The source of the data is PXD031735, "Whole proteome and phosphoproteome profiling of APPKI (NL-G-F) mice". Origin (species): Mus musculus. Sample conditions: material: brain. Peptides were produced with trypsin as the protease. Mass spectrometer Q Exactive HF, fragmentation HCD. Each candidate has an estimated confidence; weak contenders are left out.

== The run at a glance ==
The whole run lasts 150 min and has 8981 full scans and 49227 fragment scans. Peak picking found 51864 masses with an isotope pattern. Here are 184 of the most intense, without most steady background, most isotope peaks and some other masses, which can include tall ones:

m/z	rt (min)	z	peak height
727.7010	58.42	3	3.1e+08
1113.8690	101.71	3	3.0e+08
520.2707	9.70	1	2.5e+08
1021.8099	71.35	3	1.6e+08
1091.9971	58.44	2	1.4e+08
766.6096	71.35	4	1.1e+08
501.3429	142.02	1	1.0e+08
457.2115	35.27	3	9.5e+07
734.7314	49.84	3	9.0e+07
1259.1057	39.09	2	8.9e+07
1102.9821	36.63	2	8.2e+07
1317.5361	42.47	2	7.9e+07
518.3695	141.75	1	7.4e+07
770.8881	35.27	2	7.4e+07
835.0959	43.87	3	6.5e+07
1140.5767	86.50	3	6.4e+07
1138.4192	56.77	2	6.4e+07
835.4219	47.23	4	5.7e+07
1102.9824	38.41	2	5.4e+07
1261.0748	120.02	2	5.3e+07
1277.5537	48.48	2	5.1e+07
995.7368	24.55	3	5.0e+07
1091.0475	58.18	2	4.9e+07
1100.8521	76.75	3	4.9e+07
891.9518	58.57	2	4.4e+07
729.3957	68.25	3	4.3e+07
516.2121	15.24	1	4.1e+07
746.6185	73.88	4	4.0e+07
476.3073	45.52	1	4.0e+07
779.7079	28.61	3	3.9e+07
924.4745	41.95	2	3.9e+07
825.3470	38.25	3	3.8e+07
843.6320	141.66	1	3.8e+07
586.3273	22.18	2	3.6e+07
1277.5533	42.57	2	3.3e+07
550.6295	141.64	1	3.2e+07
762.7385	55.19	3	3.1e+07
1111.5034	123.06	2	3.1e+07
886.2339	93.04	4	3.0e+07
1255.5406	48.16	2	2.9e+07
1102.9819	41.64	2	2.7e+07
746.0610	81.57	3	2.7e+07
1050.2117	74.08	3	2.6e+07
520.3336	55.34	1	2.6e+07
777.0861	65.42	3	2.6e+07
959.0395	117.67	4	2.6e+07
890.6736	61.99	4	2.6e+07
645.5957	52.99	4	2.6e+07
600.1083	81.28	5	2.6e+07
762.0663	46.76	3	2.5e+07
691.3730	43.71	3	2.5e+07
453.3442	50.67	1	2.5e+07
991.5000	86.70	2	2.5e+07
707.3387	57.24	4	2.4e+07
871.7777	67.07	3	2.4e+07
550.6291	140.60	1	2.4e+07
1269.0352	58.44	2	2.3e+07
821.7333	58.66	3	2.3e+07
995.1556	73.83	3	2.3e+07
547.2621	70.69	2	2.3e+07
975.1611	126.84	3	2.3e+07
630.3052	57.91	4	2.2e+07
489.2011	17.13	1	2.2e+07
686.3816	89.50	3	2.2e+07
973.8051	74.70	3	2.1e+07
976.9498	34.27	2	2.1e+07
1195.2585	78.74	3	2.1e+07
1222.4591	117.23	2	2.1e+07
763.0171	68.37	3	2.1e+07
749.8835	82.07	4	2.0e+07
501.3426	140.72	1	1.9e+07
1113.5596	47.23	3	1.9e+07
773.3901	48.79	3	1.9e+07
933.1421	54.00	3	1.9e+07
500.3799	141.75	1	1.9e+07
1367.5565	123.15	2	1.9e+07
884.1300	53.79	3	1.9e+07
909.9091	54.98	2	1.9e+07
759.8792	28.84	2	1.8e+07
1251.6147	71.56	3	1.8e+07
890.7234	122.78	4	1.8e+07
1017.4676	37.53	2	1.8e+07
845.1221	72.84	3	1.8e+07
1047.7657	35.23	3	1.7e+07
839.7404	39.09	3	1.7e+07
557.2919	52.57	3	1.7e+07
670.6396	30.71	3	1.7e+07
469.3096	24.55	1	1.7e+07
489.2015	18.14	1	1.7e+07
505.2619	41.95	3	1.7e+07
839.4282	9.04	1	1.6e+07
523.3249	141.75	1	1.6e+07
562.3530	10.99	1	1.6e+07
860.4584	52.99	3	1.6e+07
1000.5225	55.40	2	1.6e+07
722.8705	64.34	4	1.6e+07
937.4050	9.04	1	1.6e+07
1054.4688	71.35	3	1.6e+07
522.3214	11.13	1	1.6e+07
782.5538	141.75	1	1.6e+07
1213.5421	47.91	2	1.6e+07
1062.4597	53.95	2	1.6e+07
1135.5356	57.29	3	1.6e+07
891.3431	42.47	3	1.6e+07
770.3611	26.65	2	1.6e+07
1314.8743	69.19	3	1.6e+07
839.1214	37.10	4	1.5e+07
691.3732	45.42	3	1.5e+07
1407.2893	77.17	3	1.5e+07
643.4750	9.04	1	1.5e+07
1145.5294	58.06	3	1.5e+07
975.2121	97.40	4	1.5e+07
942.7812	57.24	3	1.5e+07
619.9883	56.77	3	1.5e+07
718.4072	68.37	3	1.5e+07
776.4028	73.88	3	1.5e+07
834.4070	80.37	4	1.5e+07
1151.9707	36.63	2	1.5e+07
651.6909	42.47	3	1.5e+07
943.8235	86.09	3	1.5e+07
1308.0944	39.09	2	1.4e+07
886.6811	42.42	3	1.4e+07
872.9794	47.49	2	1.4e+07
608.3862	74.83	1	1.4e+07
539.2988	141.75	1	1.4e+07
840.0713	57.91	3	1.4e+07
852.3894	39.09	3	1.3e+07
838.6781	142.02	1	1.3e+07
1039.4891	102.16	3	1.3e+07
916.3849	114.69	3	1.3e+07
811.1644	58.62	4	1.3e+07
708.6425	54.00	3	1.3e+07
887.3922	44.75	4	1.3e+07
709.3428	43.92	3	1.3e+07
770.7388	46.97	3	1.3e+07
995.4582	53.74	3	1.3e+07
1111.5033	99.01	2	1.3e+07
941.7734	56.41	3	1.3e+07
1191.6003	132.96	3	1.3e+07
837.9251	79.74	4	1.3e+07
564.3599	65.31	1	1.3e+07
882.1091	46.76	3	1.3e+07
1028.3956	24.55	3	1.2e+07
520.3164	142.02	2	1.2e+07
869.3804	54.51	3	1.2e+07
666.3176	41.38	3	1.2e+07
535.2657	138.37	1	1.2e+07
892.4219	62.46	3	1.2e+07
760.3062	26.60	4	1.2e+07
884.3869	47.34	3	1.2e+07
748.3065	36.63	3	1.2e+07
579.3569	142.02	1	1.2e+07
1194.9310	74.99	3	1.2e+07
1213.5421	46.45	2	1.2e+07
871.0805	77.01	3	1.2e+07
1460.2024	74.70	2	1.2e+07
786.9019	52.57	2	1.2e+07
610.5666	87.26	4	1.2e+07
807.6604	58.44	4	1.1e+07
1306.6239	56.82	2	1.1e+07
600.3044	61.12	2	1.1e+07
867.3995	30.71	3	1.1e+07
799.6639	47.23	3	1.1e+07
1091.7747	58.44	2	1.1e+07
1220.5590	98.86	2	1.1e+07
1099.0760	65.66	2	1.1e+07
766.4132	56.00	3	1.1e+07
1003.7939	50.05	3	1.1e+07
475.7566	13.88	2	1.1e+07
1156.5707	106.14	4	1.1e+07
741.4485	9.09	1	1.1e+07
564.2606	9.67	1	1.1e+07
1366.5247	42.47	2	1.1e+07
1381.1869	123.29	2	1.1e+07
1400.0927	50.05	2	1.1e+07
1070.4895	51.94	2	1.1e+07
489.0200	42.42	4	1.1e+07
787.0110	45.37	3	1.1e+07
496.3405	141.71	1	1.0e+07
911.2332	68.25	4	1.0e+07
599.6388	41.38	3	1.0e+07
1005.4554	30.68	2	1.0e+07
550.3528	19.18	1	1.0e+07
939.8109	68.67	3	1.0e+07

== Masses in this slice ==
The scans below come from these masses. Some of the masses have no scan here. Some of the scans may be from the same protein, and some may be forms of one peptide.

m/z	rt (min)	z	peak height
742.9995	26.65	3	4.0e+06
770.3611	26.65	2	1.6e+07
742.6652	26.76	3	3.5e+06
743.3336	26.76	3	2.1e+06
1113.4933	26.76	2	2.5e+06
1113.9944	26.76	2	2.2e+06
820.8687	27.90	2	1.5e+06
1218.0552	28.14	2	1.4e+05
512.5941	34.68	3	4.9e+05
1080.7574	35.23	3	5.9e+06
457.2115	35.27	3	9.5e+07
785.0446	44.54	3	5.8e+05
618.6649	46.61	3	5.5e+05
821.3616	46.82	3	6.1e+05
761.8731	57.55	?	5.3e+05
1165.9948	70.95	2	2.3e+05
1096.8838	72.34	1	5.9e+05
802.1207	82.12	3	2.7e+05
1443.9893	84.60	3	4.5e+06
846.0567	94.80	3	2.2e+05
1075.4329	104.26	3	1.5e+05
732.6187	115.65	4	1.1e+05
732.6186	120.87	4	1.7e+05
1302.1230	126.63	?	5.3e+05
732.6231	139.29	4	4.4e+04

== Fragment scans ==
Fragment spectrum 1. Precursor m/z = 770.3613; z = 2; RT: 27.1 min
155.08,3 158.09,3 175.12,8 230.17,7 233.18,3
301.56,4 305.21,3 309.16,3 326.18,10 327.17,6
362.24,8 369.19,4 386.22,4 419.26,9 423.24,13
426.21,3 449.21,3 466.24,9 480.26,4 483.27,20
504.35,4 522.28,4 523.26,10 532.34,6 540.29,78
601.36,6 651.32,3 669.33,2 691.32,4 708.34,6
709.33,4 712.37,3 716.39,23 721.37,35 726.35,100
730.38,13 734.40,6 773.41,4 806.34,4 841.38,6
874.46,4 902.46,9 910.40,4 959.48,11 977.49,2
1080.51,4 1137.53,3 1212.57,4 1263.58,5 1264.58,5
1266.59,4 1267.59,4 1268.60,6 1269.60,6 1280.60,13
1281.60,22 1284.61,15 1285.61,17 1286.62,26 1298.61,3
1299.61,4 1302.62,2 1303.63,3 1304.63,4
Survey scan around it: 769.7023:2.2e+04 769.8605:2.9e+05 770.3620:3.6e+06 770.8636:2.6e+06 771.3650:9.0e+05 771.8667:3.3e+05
Possible peptides:
1. [TMTpro]-GGLS[Phospho]DGEGPPGGR, secure, 99%
Source protein: Synaptic vesicle glycoprotein 2A (Sv2a, Q9JIS5)
Marked peaks:
ion	m/z
internal-GP	155.08
y1-NH3	158.09
y1	175.12
cleaved tag	305.21
internal-GPPG	309.16
b1	362.24
y4-NH3	369.19
y4	386.22
b2	419.26
y5-NH3	466.24
y5	483.27
a3	504.35
y6-NH3	523.26
b3	532.34
y6	540.29
b4-H3PO4	601.36
y7-H2O	651.32
y7	669.33
y8-H2O	708.34
y8-NH3	709.33
b5-H3PO4	716.39
precursor-H3PO4++	721.37
y8	726.35
b6-H3PO4	773.41
y9	841.38
b7-H3PO4	902.46
y10-H3PO4	910.40
b8-H3PO4	959.48
y12-H3PO4	1080.51

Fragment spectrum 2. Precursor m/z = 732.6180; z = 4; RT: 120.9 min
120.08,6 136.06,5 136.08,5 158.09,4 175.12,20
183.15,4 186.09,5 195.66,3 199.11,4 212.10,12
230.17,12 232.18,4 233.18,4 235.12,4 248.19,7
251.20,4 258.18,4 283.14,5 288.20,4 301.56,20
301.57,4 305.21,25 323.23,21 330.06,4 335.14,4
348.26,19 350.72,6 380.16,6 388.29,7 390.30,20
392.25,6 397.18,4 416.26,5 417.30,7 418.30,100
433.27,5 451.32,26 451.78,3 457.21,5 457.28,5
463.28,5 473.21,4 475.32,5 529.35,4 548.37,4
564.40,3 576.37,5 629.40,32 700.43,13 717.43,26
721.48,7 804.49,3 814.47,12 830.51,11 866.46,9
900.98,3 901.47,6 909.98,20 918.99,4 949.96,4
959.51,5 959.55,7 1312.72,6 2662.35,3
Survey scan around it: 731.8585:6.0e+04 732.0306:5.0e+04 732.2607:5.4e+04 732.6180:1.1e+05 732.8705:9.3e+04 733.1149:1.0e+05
Possible peptides:
1. [TMTpro]-IPNANVS[Phospho]GSHRGS[Phospho]VQELSTIQIR, uncertain, 50%
2. [TMTpro]-IPNANVSGS[Phospho]HRGS[Phospho]VQELSTIQIR, uncertain, 45%
3. [TMTpro]-IPNANVS[Phospho]GS[Phospho]HRGSVQELSTIQIR, outside chance, 5%
Too few site-determining ions to place the modification firmly.
Source protein: A-type voltage-gated potassium channel KCND2 (Kcnd2, Q9Z0V2)
Marked peaks for the first candidate:
ion	m/z
y1-NH3	158.09
y1	175.12
internal-NA	186.09
internal-PN	212.10
internal-PNA	283.14
y2	288.20
cleaved tag	305.21
a1	390.30
internal-PNAN	397.18
y3	416.26
b1	418.30
y4	529.35
b3	629.40
b4	700.43
y6	717.43
b5	814.47
y7	830.51
y8	959.55
y12-H3PO4	1312.72

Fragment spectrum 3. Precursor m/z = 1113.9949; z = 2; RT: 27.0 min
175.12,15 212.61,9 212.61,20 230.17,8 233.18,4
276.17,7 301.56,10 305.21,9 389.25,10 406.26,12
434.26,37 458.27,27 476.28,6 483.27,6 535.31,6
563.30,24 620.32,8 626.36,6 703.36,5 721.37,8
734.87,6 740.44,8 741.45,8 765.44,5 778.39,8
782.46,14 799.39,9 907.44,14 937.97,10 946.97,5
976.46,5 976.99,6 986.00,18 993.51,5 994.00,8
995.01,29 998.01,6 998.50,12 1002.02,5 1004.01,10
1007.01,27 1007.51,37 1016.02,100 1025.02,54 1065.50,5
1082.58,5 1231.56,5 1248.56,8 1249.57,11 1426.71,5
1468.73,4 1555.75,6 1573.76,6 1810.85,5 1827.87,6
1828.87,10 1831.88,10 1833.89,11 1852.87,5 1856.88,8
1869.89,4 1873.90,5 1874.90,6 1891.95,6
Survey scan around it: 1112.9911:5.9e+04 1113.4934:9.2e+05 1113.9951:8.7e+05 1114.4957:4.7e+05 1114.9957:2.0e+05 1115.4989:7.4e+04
Possible peptides:
1. [TMTpro]-EEGTGESAGGS[Phospho]PARS[Phospho]LTR selected as M+1, probable, 90%
Source protein: Syntaphilin (Snph, Q80U23)
Marked peaks:
ion	m/z
y1	175.12
y2	276.17
cleaved tag	305.21
y3	389.25
a1	406.26
b1	434.26
y4-H3PO4	458.27
a2	535.31
b2	563.30
b3	620.32
b4-H2O	703.36
b4	721.37
b5	778.39
y7-H3PO4	782.46
b6	907.44
b7-H2O	976.46
b8	1065.50
b11-H3PO4	1248.56
b11-H3PO4 13C	1249.57

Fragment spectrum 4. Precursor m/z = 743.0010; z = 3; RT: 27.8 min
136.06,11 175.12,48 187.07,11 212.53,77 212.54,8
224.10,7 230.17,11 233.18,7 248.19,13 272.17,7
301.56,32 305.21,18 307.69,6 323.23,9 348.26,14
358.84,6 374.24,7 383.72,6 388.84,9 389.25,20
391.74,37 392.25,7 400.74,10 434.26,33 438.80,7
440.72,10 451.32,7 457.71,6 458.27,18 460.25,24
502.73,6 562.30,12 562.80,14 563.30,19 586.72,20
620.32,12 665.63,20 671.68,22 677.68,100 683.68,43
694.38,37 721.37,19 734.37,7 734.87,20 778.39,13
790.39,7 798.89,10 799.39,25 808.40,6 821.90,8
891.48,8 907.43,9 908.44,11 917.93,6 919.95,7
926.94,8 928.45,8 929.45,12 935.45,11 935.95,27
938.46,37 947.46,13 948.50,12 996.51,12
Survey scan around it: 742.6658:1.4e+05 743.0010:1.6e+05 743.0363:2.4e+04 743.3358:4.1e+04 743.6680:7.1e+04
Possible peptides:
1. [TMTpro]-EEGTGESAGGS[Phospho]PARS[Phospho]LTR selected as M+1, favoured, 65%
2. [TMTpro]-EEGTGES[Phospho]AGGSPARS[Phospho]LTR selected as M+1, outside chance, 10%
3. [TMTpro]-EEGTGESAGGS[Phospho]PARSLT[Phospho]R selected as M+1, outside chance, 10%
Too few site-determining ions to place the modification firmly.
Source protein: Syntaphilin (Snph, Q80U23)
Marked peaks for the first candidate:
ion	m/z
y1	175.12
cleaved tag	305.21
y5-H3PO4++	307.69
y3	389.25
y7-H3PO4++	391.74
b1	434.26
y7++	440.72
y4-H3PO4	458.27
b2	563.30
b3	620.32
b4	721.37
b5	778.39
b6	907.43
b6 13C	908.44

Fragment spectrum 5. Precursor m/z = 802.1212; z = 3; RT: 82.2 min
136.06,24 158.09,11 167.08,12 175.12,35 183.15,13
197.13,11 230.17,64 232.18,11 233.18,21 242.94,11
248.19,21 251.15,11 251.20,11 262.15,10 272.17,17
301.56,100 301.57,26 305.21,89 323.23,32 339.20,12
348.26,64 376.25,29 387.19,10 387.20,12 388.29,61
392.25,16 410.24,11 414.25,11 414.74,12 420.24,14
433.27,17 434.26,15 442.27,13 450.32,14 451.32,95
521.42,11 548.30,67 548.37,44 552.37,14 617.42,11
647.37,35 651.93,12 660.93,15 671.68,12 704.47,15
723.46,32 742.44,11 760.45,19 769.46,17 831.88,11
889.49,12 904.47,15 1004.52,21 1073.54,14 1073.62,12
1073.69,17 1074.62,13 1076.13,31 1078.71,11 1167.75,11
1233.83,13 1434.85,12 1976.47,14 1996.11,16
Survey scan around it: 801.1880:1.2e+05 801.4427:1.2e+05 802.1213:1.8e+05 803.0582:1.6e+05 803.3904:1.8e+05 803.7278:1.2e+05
Possible peptides:
1. [TMTpro]-AGDVLEDS[Phospho]PK[TMTpro]RPK[TMTpro], secure, 99%
Source protein: Hepatoma-derived growth factor (Hdgf, P51859)
Marked peaks:
ion	m/z
cleaved tag	305.21
a1	348.26
b1	376.25
b2	433.27
y1	451.32
b3	548.30
y2	548.37
y5++	617.42
b4	647.37
y6-H3PO4++	651.93
y3	704.47
b5-H2O	742.44
b5	760.45
precursor-H3PO4+++	769.46
b6	889.49
b7	1004.52
b8-H3PO4	1073.54
y5	1233.83

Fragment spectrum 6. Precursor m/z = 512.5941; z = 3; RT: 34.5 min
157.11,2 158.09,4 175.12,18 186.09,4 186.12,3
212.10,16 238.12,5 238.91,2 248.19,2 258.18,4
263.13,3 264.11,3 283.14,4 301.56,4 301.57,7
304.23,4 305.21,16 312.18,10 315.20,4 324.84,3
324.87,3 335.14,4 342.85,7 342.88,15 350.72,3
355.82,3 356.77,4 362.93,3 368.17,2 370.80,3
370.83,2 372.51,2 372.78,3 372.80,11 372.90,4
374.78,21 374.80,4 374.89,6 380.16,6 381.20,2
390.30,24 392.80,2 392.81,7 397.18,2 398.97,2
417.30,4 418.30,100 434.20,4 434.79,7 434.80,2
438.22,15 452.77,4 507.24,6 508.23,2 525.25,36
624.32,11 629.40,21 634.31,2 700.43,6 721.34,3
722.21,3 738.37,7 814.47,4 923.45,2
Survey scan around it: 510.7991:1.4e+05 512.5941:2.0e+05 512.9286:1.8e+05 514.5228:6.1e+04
Possible peptides:
1. [TMTpro]-IPNANVSGS[Phospho]HR, probable, 95%
Source protein: A-type voltage-gated potassium channel KCND2 (Kcnd2, Q9Z0V2)
Marked peaks:
ion	m/z
y1-H2O	157.11
y1-NH3	158.09
y1	175.12
internal-NA	186.09
internal-PN	212.10
y5-H3PO4++	263.13
internal-PNA	283.14
cleaved tag	305.21
y2	312.18
y3-H3PO4	381.20
a1	390.30
internal-PNAN	397.18
b1	418.30
y4-H3PO4	438.22
y5-H3PO4	525.25
y6-H3PO4	624.32
b3	629.40
b4	700.43
y7-H3PO4	738.37
b5	814.47
y9-H3PO4	923.45

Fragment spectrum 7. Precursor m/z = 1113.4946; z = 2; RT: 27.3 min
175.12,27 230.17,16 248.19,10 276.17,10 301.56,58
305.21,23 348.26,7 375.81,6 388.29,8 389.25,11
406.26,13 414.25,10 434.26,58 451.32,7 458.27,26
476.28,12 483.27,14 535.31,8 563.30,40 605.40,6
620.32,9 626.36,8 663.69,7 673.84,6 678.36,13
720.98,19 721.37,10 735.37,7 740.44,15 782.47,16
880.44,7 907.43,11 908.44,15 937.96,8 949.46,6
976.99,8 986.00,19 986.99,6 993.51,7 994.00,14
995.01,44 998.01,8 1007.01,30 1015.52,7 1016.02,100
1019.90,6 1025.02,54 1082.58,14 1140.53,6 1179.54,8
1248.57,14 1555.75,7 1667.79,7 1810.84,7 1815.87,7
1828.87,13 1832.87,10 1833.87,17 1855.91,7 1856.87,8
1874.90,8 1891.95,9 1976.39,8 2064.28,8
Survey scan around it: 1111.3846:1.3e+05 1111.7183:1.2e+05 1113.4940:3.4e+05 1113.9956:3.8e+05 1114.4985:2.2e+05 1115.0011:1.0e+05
Possible peptides:
1. [TMTpro]-EEGTGESAGGS[Phospho]PARS[Phospho]LTR, secure, 98%
Source protein: Syntaphilin (Snph, Q80U23)
Marked peaks:
ion	m/z
y1	175.12
y2	276.17
cleaved tag	305.21
y3	389.25
a1	406.26
b1	434.26
y4-H3PO4	458.27
a2	535.31
b2	563.30
b3	620.32
b4	721.37
y7-H3PO4	782.47
y7	880.44
b6	907.43
y8-H3PO4	949.46
b10	1179.54
b11-H3PO4	1248.57

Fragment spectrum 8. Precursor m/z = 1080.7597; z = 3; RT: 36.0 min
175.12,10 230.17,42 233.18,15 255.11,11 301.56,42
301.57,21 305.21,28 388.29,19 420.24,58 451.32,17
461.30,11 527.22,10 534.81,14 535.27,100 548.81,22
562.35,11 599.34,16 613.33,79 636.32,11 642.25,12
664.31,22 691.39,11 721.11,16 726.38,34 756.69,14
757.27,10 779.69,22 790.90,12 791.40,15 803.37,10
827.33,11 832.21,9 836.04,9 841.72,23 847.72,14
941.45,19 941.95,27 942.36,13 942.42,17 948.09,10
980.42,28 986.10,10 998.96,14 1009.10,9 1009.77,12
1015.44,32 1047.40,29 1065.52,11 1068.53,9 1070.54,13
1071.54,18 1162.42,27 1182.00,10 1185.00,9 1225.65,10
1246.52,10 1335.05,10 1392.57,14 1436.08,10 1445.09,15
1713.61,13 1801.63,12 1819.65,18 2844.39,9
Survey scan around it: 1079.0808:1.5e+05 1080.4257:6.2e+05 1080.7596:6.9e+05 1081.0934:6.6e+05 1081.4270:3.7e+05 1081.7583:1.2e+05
Possible peptides: no peptide assigned

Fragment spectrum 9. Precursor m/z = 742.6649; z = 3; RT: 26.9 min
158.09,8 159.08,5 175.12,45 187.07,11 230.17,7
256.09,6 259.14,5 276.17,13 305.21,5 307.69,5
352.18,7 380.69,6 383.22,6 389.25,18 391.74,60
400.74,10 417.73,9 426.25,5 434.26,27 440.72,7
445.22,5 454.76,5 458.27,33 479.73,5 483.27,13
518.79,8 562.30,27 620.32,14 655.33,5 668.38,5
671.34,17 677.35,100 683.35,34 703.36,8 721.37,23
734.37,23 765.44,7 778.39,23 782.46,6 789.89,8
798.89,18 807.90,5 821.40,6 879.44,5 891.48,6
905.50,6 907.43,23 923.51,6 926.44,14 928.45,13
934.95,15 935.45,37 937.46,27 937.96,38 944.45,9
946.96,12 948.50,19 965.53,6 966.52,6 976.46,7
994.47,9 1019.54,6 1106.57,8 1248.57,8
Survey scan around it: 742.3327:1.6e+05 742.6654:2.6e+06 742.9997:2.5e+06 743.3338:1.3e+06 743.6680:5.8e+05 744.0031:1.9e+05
The same neutral mass as scan 7, at another charge and at about the same time. Shared peaks include scan 7's b1, b3, b4, b6, y1, y2 and y3.
Possible peptides:
1. [TMTpro]-EEGTGESAGGS[Phospho]PARS[Phospho]LTR, secure, 98%
Source protein: Syntaphilin (Snph, Q80U23)
Marked peaks:
ion	m/z
y1-NH3	158.09
y1	175.12
y2-NH3	259.14
y2	276.17
cleaved tag	305.21
y5-H3PO4++	307.69
y3	389.25
y7-H3PO4++	391.74
b1	434.26
y7++	440.72
y4-H3PO4	458.27
b3	620.32
b4-H2O	703.36
b4	721.37
b5	778.39
y7-H3PO4	782.46
a6	879.44
b6	907.43
b7-H2O	976.46
b7	994.47
b11-H3PO4	1248.57

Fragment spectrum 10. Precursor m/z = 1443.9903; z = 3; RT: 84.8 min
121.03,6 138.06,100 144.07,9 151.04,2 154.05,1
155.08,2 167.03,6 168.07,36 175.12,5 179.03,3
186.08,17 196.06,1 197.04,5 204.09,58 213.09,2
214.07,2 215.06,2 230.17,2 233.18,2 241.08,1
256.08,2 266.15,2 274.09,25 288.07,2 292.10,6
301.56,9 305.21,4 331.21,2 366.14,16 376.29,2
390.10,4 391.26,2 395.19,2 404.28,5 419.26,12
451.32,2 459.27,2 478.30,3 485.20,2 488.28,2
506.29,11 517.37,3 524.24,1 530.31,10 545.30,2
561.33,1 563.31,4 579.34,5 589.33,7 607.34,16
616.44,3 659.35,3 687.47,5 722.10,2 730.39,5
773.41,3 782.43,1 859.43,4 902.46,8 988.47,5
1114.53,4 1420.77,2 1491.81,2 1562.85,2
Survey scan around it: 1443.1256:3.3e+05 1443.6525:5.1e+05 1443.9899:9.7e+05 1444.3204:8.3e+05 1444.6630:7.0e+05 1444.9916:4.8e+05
Possible peptides:
1. [TMTpro]-NSTPS[Phospho]EPDSGQGPPAEEEEGEEEAAK[TMTpro]EEAEAQGVR selected as M+1, probable, 90%
Source protein: Hepatoma-derived growth factor (Hdgf, P51859)
Marked peaks:
ion	m/z
y1	175.12
internal-PPA	266.15
cleaved tag	305.21
y3	331.21
a1	391.26
internal-PPAE	395.19
b1	419.26
y4	459.27
a2	478.30
internal-PDSGQ	485.20
b2-H2O	488.28
b2	506.29
internal-PPAEE	524.24
y5	530.31
a3	579.34
b3-H2O	589.33
b3	607.34
y6	659.35
y7	730.39
b5-H3PO4	773.41
y8	859.43
b6-H3PO4	902.46
y9	988.47
b8-H3PO4	1114.53
y10	1420.77
y11	1491.81
y12	1562.85

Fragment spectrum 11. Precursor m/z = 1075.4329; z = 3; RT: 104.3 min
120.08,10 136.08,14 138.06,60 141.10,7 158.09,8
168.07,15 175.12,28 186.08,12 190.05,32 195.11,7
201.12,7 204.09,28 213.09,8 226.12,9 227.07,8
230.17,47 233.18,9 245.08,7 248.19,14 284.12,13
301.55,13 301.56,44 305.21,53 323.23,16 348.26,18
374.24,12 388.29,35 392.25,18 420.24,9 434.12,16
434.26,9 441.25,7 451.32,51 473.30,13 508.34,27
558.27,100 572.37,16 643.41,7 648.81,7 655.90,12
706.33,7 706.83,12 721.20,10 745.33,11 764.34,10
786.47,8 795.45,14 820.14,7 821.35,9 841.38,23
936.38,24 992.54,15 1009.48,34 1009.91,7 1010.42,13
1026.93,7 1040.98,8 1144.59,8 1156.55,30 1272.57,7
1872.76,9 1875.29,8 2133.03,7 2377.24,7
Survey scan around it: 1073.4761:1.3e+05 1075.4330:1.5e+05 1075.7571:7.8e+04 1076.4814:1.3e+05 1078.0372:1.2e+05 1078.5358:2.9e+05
Possible peptides:
1. [TMTpro]-SY[Phospho]S[Phospho]RFEEEDDDDDFPAPADGYYR selected as M+1, favoured, 65%
Source protein: Synaptic vesicle glycoprotein 2A (Sv2a, Q9JIS5), if the peptide is right
Marked peaks:
ion	m/z
imm(F)	120.08
imm(Y)	136.08
y1-NH3	158.09
y1	175.12
internal-PAD	284.12
cleaved tag	305.21
b1	392.25
y4	558.27
y7	841.38
y9	1009.48
y10	1156.55

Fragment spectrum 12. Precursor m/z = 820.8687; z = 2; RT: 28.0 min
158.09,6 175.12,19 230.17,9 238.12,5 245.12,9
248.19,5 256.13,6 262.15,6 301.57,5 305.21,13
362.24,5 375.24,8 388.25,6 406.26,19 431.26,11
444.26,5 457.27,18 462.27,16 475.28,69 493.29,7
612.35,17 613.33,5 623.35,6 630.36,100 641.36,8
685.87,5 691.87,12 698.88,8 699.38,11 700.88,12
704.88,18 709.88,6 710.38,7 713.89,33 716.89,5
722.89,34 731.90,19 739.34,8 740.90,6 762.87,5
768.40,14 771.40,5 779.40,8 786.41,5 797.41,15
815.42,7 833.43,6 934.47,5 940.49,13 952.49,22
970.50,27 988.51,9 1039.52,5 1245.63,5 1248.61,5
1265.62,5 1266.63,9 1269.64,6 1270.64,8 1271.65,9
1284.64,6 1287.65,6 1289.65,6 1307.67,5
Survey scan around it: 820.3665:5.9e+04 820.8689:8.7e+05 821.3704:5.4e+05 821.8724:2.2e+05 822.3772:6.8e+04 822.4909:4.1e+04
Possible peptides:
1. [TMTpro]-TS[Phospho]PSSS[Phospho]PASLSR, probable, 85%
2. [TMTpro]-TS[Phospho]PSSSPAS[Phospho]LSR, outside chance, 10%
Too few site-determining ions to place the modification firmly.
Source protein: Choline-phosphate cytidylyltransferase A (Pcyt1a, P49586)
Marked peaks for the first candidate:
ion	m/z
y1-NH3	158.09
y1	175.12
internal-PAS-H2O	238.12
y2-NH3	245.12
internal-PAS	256.13
y2	262.15
cleaved tag	305.21
y3	375.24
b1	406.26
y4-H2O	444.26
y4	462.27
b2-H3PO4	475.28
y6-H2O	612.35
y6-NH3	613.33
y6	630.36
y7-H3PO4	699.38
b4-H2O	739.34
y8-H3PO4	786.41
y10-H3PO4	970.50

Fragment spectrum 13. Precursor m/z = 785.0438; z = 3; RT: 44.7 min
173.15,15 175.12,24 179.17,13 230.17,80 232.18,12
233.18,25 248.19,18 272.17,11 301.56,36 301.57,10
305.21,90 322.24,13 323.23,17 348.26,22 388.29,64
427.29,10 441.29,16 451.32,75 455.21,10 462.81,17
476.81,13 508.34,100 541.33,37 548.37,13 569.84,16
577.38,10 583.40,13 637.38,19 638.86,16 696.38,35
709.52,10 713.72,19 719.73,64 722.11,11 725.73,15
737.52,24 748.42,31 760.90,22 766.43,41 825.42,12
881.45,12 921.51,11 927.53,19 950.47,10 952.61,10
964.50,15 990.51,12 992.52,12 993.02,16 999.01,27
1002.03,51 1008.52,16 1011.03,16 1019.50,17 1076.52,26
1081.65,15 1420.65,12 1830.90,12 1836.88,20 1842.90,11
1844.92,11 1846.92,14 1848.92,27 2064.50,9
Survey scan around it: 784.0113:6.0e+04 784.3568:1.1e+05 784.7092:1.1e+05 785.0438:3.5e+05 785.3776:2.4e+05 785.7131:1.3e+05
Possible peptides:
1. [TMTpro]-K[TMTpro]GSAEGS[Phospho]S[Phospho]DEEGK[TMTpro], secure, 99%
Source protein: Hepatoma-derived growth factor (Hdgf, P51859)
Marked peaks:
ion	m/z
cleaved tag	305.21
b3++	441.29
y1	451.32
b4++	476.81
y2	508.34
b5++	541.33
b6++	569.84
y3	637.38
a1	709.52
b1	737.52
y4-H2O	748.42
y4	766.43
y5	881.45
y6-H3PO4	950.47
b4	952.61
b5	1081.65

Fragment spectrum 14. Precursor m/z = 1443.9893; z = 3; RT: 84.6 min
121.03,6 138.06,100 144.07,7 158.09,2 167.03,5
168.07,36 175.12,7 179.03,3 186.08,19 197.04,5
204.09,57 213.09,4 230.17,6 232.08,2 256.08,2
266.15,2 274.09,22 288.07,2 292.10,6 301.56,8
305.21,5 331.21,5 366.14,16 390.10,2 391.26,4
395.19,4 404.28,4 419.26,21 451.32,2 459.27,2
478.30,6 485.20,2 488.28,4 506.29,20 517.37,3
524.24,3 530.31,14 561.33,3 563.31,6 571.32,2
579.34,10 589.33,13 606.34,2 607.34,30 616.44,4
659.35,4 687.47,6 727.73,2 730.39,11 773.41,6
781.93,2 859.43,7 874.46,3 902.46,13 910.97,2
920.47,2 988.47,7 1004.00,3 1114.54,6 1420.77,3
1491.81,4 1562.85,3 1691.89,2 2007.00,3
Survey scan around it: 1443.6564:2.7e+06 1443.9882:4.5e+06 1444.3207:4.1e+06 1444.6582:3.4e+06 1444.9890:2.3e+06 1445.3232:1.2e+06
Possible peptides:
1. [TMTpro]-NSTPS[Phospho]EPDSGQGPPAEEEEGEEEAAK[TMTpro]EEAEAQGVR selected as M+1, favoured, 65%
2. [TMTpro]-NSTPSEPDS[Phospho]GQGPPAEEEEGEEEAAK[TMTpro]EEAEAQGVR selected as M+1, outside chance, 30%
Too few site-determining ions to place the modification firmly.
Source protein: Hepatoma-derived growth factor (Hdgf, P51859)
Marked peaks for the first candidate:
ion	m/z
y1-NH3	158.09
y1	175.12
internal-PPA	266.15
cleaved tag	305.21
y3	331.21
a1	391.26
internal-PPAE	395.19
b1	419.26
y4	459.27
a2	478.30
internal-PDSGQ	485.20
b2-H2O	488.28
b2	506.29
internal-PPAEE	524.24
y5	530.31
a3	579.34
b3-H2O	589.33
b3	607.34
y6	659.35
y7	730.39
b5-H3PO4	773.41
y12++	781.93
y8	859.43
b6-H3PO4	902.46
y14++	910.97
y9	988.47
y16++	1004.00
b8-H3PO4	1114.54
y10	1420.77
y11	1491.81
y12	1562.85
y13	1691.89
y16	2007.00

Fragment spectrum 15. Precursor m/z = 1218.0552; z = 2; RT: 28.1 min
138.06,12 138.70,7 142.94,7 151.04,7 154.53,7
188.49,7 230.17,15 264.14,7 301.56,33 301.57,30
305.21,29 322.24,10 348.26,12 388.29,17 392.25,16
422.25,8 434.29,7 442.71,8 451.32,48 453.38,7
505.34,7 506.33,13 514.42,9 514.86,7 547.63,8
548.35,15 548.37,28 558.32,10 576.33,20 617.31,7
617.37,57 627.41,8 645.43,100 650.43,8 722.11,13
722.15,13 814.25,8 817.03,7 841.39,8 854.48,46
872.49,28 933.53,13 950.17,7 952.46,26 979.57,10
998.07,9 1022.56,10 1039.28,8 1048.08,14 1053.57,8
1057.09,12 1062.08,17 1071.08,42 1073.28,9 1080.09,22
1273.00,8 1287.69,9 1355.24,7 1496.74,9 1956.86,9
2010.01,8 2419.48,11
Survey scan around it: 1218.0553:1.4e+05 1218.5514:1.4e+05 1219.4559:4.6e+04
Possible peptides: no peptide assigned

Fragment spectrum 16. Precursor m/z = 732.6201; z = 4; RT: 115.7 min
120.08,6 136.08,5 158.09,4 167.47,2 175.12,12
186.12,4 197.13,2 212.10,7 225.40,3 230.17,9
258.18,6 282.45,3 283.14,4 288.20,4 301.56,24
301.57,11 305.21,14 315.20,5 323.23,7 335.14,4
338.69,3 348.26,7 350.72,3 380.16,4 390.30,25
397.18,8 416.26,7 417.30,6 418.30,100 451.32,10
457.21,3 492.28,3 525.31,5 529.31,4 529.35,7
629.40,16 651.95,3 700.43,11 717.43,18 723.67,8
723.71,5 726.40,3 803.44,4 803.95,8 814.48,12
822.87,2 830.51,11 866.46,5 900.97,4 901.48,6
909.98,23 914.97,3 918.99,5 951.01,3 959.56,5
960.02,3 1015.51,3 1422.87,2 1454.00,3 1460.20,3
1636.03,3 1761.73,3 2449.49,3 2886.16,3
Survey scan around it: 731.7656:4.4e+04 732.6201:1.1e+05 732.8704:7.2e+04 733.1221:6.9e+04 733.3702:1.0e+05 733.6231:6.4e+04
Relative to scan 6, the neutral mass is about 1391.69 Da heavier. Recurring here: scan 6's b1, b3, b4, b5 and y1.
Possible peptides:
1. [TMTpro]-IPNANVSGS[Phospho]HRGS[Phospho]VQELSTIQIR, favoured, 80%
2. [TMTpro]-IPNANVS[Phospho]GSHRGS[Phospho]VQELSTIQIR, outside chance, 15%
Too few site-determining ions to place the modification firmly.
Source protein: A-type voltage-gated potassium channel KCND2 (Kcnd2, Q9Z0V2)
Marked peaks for the first candidate:
ion	m/z
y1-NH3	158.09
y1	175.12
internal-PN	212.10
internal-PNA	283.14
y2	288.20
cleaved tag	305.21
a1	390.30
internal-PNAN	397.18
y3	416.26
b1	418.30
y4	529.35
b3	629.40
b4	700.43
y6	717.43
y14-H3PO4++	803.44
b5	814.48
y7	830.51
y8	959.56

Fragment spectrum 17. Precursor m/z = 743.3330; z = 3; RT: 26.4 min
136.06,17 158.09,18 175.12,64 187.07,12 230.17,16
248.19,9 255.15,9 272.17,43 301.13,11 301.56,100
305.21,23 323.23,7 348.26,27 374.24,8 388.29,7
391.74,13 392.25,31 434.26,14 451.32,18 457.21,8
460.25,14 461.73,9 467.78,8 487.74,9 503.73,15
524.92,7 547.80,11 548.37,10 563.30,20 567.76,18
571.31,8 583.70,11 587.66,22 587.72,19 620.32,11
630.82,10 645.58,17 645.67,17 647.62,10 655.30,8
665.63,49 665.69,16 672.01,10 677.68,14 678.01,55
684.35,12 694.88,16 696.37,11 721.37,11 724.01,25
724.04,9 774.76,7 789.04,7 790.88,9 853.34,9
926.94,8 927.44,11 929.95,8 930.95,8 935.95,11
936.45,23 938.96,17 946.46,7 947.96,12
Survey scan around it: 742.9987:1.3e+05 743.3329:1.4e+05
Possible peptides:
1. [TMTpro]-EEGTGESAGGS[Phospho]PARS[Phospho]LTR selected as M+2, outside chance, 25%
2. [TMTpro]-EEGTGESAGGS[Phospho]PARSLT[Phospho]R selected as M+2, outside chance, 15%
3. [TMTpro]-EEGT[Phospho]GESAGGSPARS[Phospho]LTR selected as M+2, outside chance, 15%
4. [TMTpro]-EEGTGES[Phospho]AGGSPARS[Phospho]LTR selected as M+2, outside chance, 10%
Too few site-determining ions to place the modification firmly.
Source protein: Syntaphilin (Snph, Q80U23), if the peptide is right
Marked peaks for the first candidate:
ion	m/z
y1-NH3	158.09
y1	175.12
cleaved tag	305.21
y7-H3PO4++	391.74
b1	434.26
b2	563.30
b3	620.32
b4	721.37

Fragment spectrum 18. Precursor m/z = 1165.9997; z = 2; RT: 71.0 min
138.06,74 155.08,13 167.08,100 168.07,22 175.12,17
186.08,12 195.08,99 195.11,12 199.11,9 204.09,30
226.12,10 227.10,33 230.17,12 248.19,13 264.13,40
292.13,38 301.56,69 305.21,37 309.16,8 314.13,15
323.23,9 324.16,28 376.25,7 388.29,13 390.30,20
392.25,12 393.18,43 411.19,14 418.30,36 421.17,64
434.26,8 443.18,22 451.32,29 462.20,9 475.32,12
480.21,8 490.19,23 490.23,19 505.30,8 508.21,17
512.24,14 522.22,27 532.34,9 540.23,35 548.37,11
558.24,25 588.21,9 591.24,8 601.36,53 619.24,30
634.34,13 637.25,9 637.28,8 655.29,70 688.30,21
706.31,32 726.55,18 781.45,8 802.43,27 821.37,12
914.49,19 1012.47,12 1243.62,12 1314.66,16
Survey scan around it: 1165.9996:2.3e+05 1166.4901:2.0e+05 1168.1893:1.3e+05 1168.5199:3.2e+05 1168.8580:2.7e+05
Possible peptides:
1. [TMTpro]-LGGS[Phospho]PTNGNSAAPS[Phospho]PPESEP selected as M+1, favoured, 70%
2. [TMTpro]-LGGSPTNGNS[Phospho]AAPS[Phospho]PPESEP selected as M+1, outside chance, 5%
3. [TMTpro]-LGGSPT[Phospho]N[Deamidated]GNS[Phospho]AAPSPPESEP, outside chance, 5%
Source protein: Diphosphoinositol polyphosphate phosphohydrolase 3-alpha (Nudt10, P0C027), if the peptide is right
Marked peaks for the first candidate:
ion	m/z
y2-H2O	227.10
cleaved tag	305.21
y3-H2O	314.13
internal-PPE	324.16
a1	390.30
internal-PPES	411.19
b1	418.30
y4-H2O	443.18
b2	475.32
b3	532.34
y5-H2O	540.23
y5	558.24
internal-PS[Phospho]PPE	588.21
b4-H3PO4	601.36
y6-H2O	637.28
y6	655.29
y8-H3PO4	821.37

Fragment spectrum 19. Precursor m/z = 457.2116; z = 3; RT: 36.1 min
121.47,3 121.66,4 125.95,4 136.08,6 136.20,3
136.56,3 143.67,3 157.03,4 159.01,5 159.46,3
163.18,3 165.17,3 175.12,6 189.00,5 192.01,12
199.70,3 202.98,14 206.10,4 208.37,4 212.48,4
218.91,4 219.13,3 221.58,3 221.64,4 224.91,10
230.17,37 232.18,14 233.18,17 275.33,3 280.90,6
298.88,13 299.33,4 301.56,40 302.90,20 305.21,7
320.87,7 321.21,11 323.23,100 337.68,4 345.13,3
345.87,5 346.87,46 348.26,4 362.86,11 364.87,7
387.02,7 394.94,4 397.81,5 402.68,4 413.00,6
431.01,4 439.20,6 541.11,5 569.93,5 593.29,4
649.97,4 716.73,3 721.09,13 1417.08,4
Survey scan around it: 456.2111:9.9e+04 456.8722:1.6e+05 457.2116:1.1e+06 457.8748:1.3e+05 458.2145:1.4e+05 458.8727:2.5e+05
Possible peptides: unidentified

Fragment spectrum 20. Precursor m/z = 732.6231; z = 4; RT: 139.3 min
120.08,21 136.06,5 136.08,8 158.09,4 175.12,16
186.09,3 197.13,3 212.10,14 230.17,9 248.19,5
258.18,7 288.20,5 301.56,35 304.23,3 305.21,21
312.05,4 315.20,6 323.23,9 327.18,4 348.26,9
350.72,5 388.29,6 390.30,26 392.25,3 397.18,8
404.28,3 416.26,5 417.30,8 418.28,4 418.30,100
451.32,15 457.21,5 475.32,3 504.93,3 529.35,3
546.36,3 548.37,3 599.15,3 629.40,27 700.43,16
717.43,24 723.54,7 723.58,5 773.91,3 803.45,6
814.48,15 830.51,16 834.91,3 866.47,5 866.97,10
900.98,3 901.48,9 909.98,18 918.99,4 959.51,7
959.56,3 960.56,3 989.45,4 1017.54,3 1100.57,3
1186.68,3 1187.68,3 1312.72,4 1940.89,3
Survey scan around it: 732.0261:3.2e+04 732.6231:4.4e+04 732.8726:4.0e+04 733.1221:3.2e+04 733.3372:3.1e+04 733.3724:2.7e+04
Against scan 6, the neutral mass is about 1391.70 Da heavier. The peaks in common include that scan's b1, b3, b4, b5 and y1.
Possible peptides:
1. [TMTpro]-IPNANVSGS[Phospho]HRGS[Phospho]VQELSTIQIR, uncertain, 55%
2. [TMTpro]-IPNANVS[Phospho]GSHRGS[Phospho]VQELSTIQIR, outside chance, 35%
Too few site-determining ions to place the modification firmly.
Source protein: A-type voltage-gated potassium channel KCND2 (Kcnd2, Q9Z0V2)
Marked peaks for the first candidate:
ion	m/z
y1-NH3	158.09
y1	175.12
internal-NA	186.09
internal-PN	212.10
y2	288.20
cleaved tag	305.21
a1	390.30
internal-PNAN	397.18
y3	416.26
b1	418.30
y4	529.35
b3	629.40
b4	700.43
y6	717.43
y14-H3PO4++	803.45
b5	814.48
y7	830.51
y8	959.56
y8 13C	960.56
y10	1186.68
y10 13C	1187.68
y12-H3PO4	1312.72

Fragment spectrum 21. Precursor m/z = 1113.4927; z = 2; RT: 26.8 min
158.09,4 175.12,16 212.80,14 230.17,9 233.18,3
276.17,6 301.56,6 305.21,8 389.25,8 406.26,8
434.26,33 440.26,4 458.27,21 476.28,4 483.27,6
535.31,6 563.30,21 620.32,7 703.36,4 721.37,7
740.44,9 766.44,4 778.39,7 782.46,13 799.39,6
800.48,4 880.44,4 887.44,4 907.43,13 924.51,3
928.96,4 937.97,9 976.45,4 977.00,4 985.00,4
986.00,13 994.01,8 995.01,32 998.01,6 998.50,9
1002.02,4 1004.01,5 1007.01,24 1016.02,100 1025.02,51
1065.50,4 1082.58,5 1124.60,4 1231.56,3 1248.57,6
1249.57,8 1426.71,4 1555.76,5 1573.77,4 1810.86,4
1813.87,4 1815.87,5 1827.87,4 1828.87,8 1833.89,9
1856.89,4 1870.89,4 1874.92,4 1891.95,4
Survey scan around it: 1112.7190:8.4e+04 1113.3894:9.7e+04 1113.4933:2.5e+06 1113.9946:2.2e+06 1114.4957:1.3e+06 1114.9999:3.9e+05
The same neutral mass as scan 9, in a different charge state and at about the same time. Shared peaks include scan 9's b1, b3, b4, b5, b6, y1, y2 and y3.
Possible peptides:
1. [TMTpro]-EEGTGESAGGS[Phospho]PARS[Phospho]LTR, probable, 95%
Source protein: Syntaphilin (Snph, Q80U23)
Marked peaks:
ion	m/z
y1-NH3	158.09
y1	175.12
y2	276.17
cleaved tag	305.21
y3	389.25
a1	406.26
b1	434.26
y4-H3PO4	458.27
a2	535.31
b2	563.30
b3	620.32
b4-H2O	703.36
b4	721.37
b5	778.39
y7-H3PO4	782.46
y7	880.44
b6	907.43
b7-H2O	976.45
b8	1065.50
b11-H3PO4	1248.57
b11-H3PO4 13C	1249.57

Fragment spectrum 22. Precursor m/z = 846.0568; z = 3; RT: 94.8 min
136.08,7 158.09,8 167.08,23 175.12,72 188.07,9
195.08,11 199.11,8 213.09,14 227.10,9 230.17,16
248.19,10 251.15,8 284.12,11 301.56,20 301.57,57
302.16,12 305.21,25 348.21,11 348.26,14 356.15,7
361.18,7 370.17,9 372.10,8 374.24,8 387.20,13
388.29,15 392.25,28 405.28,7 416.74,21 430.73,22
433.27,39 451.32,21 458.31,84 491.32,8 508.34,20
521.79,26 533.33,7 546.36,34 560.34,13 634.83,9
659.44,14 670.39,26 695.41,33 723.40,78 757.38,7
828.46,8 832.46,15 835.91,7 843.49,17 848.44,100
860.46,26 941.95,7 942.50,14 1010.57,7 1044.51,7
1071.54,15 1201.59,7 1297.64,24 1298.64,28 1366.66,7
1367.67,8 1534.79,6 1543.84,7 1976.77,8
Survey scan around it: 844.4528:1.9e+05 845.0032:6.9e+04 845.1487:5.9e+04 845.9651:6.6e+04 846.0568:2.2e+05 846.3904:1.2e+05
Possible peptides:
1. [TMTpro]-SVS[Phospho]YHLS[Phospho]PEENSAPDALVR selected as M+1, secure, 99%
Source protein: Protein phosphatase 1 regulatory subunit 16A (Ppp1r16a, Q923M0)
Marked peaks:
ion	m/z
imm(Y)	136.08
y1-NH3	158.09
y1	175.12
internal-APD	284.12
cleaved tag	305.21
internal-PEE	356.15
internal-NSAP	370.17
b1	392.25
b5-H3PO4++	430.73
y4	458.31
b2	491.32
b3-H3PO4	560.34
y6	670.39
b4-H3PO4	723.40
y8	828.46
b5-H3PO4	860.46
y9	942.50
y10	1071.54
y12	1297.64
y12 13C	1298.64

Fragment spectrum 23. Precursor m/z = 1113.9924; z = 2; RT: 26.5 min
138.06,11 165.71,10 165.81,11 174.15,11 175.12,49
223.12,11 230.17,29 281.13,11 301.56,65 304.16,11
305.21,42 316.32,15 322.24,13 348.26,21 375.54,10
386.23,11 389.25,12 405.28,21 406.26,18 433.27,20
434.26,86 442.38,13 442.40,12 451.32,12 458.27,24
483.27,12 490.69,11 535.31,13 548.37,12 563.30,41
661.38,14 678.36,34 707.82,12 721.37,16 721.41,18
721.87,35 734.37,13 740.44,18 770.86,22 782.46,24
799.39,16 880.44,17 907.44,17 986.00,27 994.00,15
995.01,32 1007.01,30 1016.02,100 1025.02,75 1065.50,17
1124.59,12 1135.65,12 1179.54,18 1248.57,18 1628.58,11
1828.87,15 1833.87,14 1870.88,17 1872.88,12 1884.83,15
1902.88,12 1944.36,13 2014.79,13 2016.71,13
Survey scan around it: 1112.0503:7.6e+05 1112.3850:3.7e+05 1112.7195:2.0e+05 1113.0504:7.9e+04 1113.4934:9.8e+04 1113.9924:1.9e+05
Possible peptides:
1. [TMTpro]-EEGTGESAGGS[Phospho]PARS[Phospho]LTR selected as M+1, favoured, 80%
2. [TMTpro]-EEGTGESAGGS[Phospho]PARSLT[Phospho]R selected as M+1, outside chance, 15%
Too few site-determining ions to place the modification firmly.
Source protein: Syntaphilin (Snph, Q80U23)
Marked peaks for the first candidate:
ion	m/z
y1	175.12
cleaved tag	305.21
y3	389.25
a1	406.26
b1	434.26
y4-H3PO4	458.27
a2	535.31
b2	563.30
b4	721.37
y7-H3PO4	782.46
y7	880.44
b6	907.44
b8	1065.50
b10	1179.54
b11-H3PO4	1248.57

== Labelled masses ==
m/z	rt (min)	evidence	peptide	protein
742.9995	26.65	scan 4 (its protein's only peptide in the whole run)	[TMTpro]-EEGTGESAGGS[Phospho]PARS[Phospho]LTR selected as M+1 (site uncertain)	Snph (rests on one peptide)
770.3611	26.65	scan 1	[TMTpro]-GGLS[Phospho]DGEGPPGGR	Sv2a
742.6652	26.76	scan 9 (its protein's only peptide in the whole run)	[TMTpro]-EEGTGESAGGS[Phospho]PARS[Phospho]LTR	Snph (rests on one peptide)
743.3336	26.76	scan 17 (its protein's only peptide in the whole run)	[TMTpro]-EEGTGESAGGS[Phospho]PARS[Phospho]LTR selected as M+2 (only a guess)	Snph, if the peptide is right (rests on one peptide)
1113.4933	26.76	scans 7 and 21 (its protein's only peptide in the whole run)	[TMTpro]-EEGTGESAGGS[Phospho]PARS[Phospho]LTR	Snph (rests on one peptide)
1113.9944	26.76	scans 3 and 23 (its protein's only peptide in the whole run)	[TMTpro]-EEGTGESAGGS[Phospho]PARS[Phospho]LTR selected as M+1	Snph (rests on one peptide)
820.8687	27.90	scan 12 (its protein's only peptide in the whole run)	[TMTpro]-TS[Phospho]PSSS[Phospho]PASLSR (site uncertain)	Pcyt1a (rests on one peptide)
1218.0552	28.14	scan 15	no label	-
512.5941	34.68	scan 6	[TMTpro]-IPNANVSGS[Phospho]HR	Kcnd2
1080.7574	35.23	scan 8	no label	-
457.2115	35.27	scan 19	no label	-
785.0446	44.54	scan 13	[TMTpro]-K[TMTpro]GSAEGS[Phospho]S[Phospho]DEEGK[TMTpro]	Hdgf
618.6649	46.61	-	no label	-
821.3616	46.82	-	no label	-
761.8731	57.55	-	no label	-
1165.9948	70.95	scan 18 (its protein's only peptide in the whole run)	[TMTpro]-LGGS[Phospho]PTNGNSAAPS[Phospho]PPESEP selected as M+1 (uncertain)	Nudt10, if the peptide is right (rests on one peptide)
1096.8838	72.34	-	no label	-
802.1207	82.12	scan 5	[TMTpro]-AGDVLEDS[Phospho]PK[TMTpro]RPK[TMTpro]	Hdgf
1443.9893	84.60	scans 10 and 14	[TMTpro]-NSTPS[Phospho]EPDSGQGPPAEEEEGEEEAAK[TMTpro]EEAEAQGVR selected as M+1	Hdgf
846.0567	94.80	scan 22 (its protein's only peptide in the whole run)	[TMTpro]-SVS[Phospho]YHLS[Phospho]PEENSAPDALVR selected as M+1	Ppp1r16a (rests on one peptide)
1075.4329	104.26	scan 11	[TMTpro]-SY[Phospho]S[Phospho]RFEEEDDDDDFPAPADGYYR selected as M+1 (uncertain)	Sv2a, if the peptide is right
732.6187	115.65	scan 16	[TMTpro]-IPNANVSGS[Phospho]HRGS[Phospho]VQELSTIQIR (site uncertain)	Kcnd2
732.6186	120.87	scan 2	[TMTpro]-IPNANVS[Phospho]GSHRGS[Phospho]VQELSTIQIR (site uncertain)	Kcnd2
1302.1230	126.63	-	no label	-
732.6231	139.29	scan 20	[TMTpro]-IPNANVSGS[Phospho]HRGS[Phospho]VQELSTIQIR (site uncertain)	Kcnd2

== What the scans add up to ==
- Scans 2, 6, 16 and 20: 2 peptides of A-type voltage-gated potassium channel KCND2 (Kcnd2, Q9Z0V2). These scans cover residues 540-562 of its 630 residues.
- Scans 5, 10, 13 and 14: 3 peptides of Hepatoma-derived growth factor (Hdgf, P51859). These scans cover residues 126-138, 158-170 and 198-232 of its 237 residues.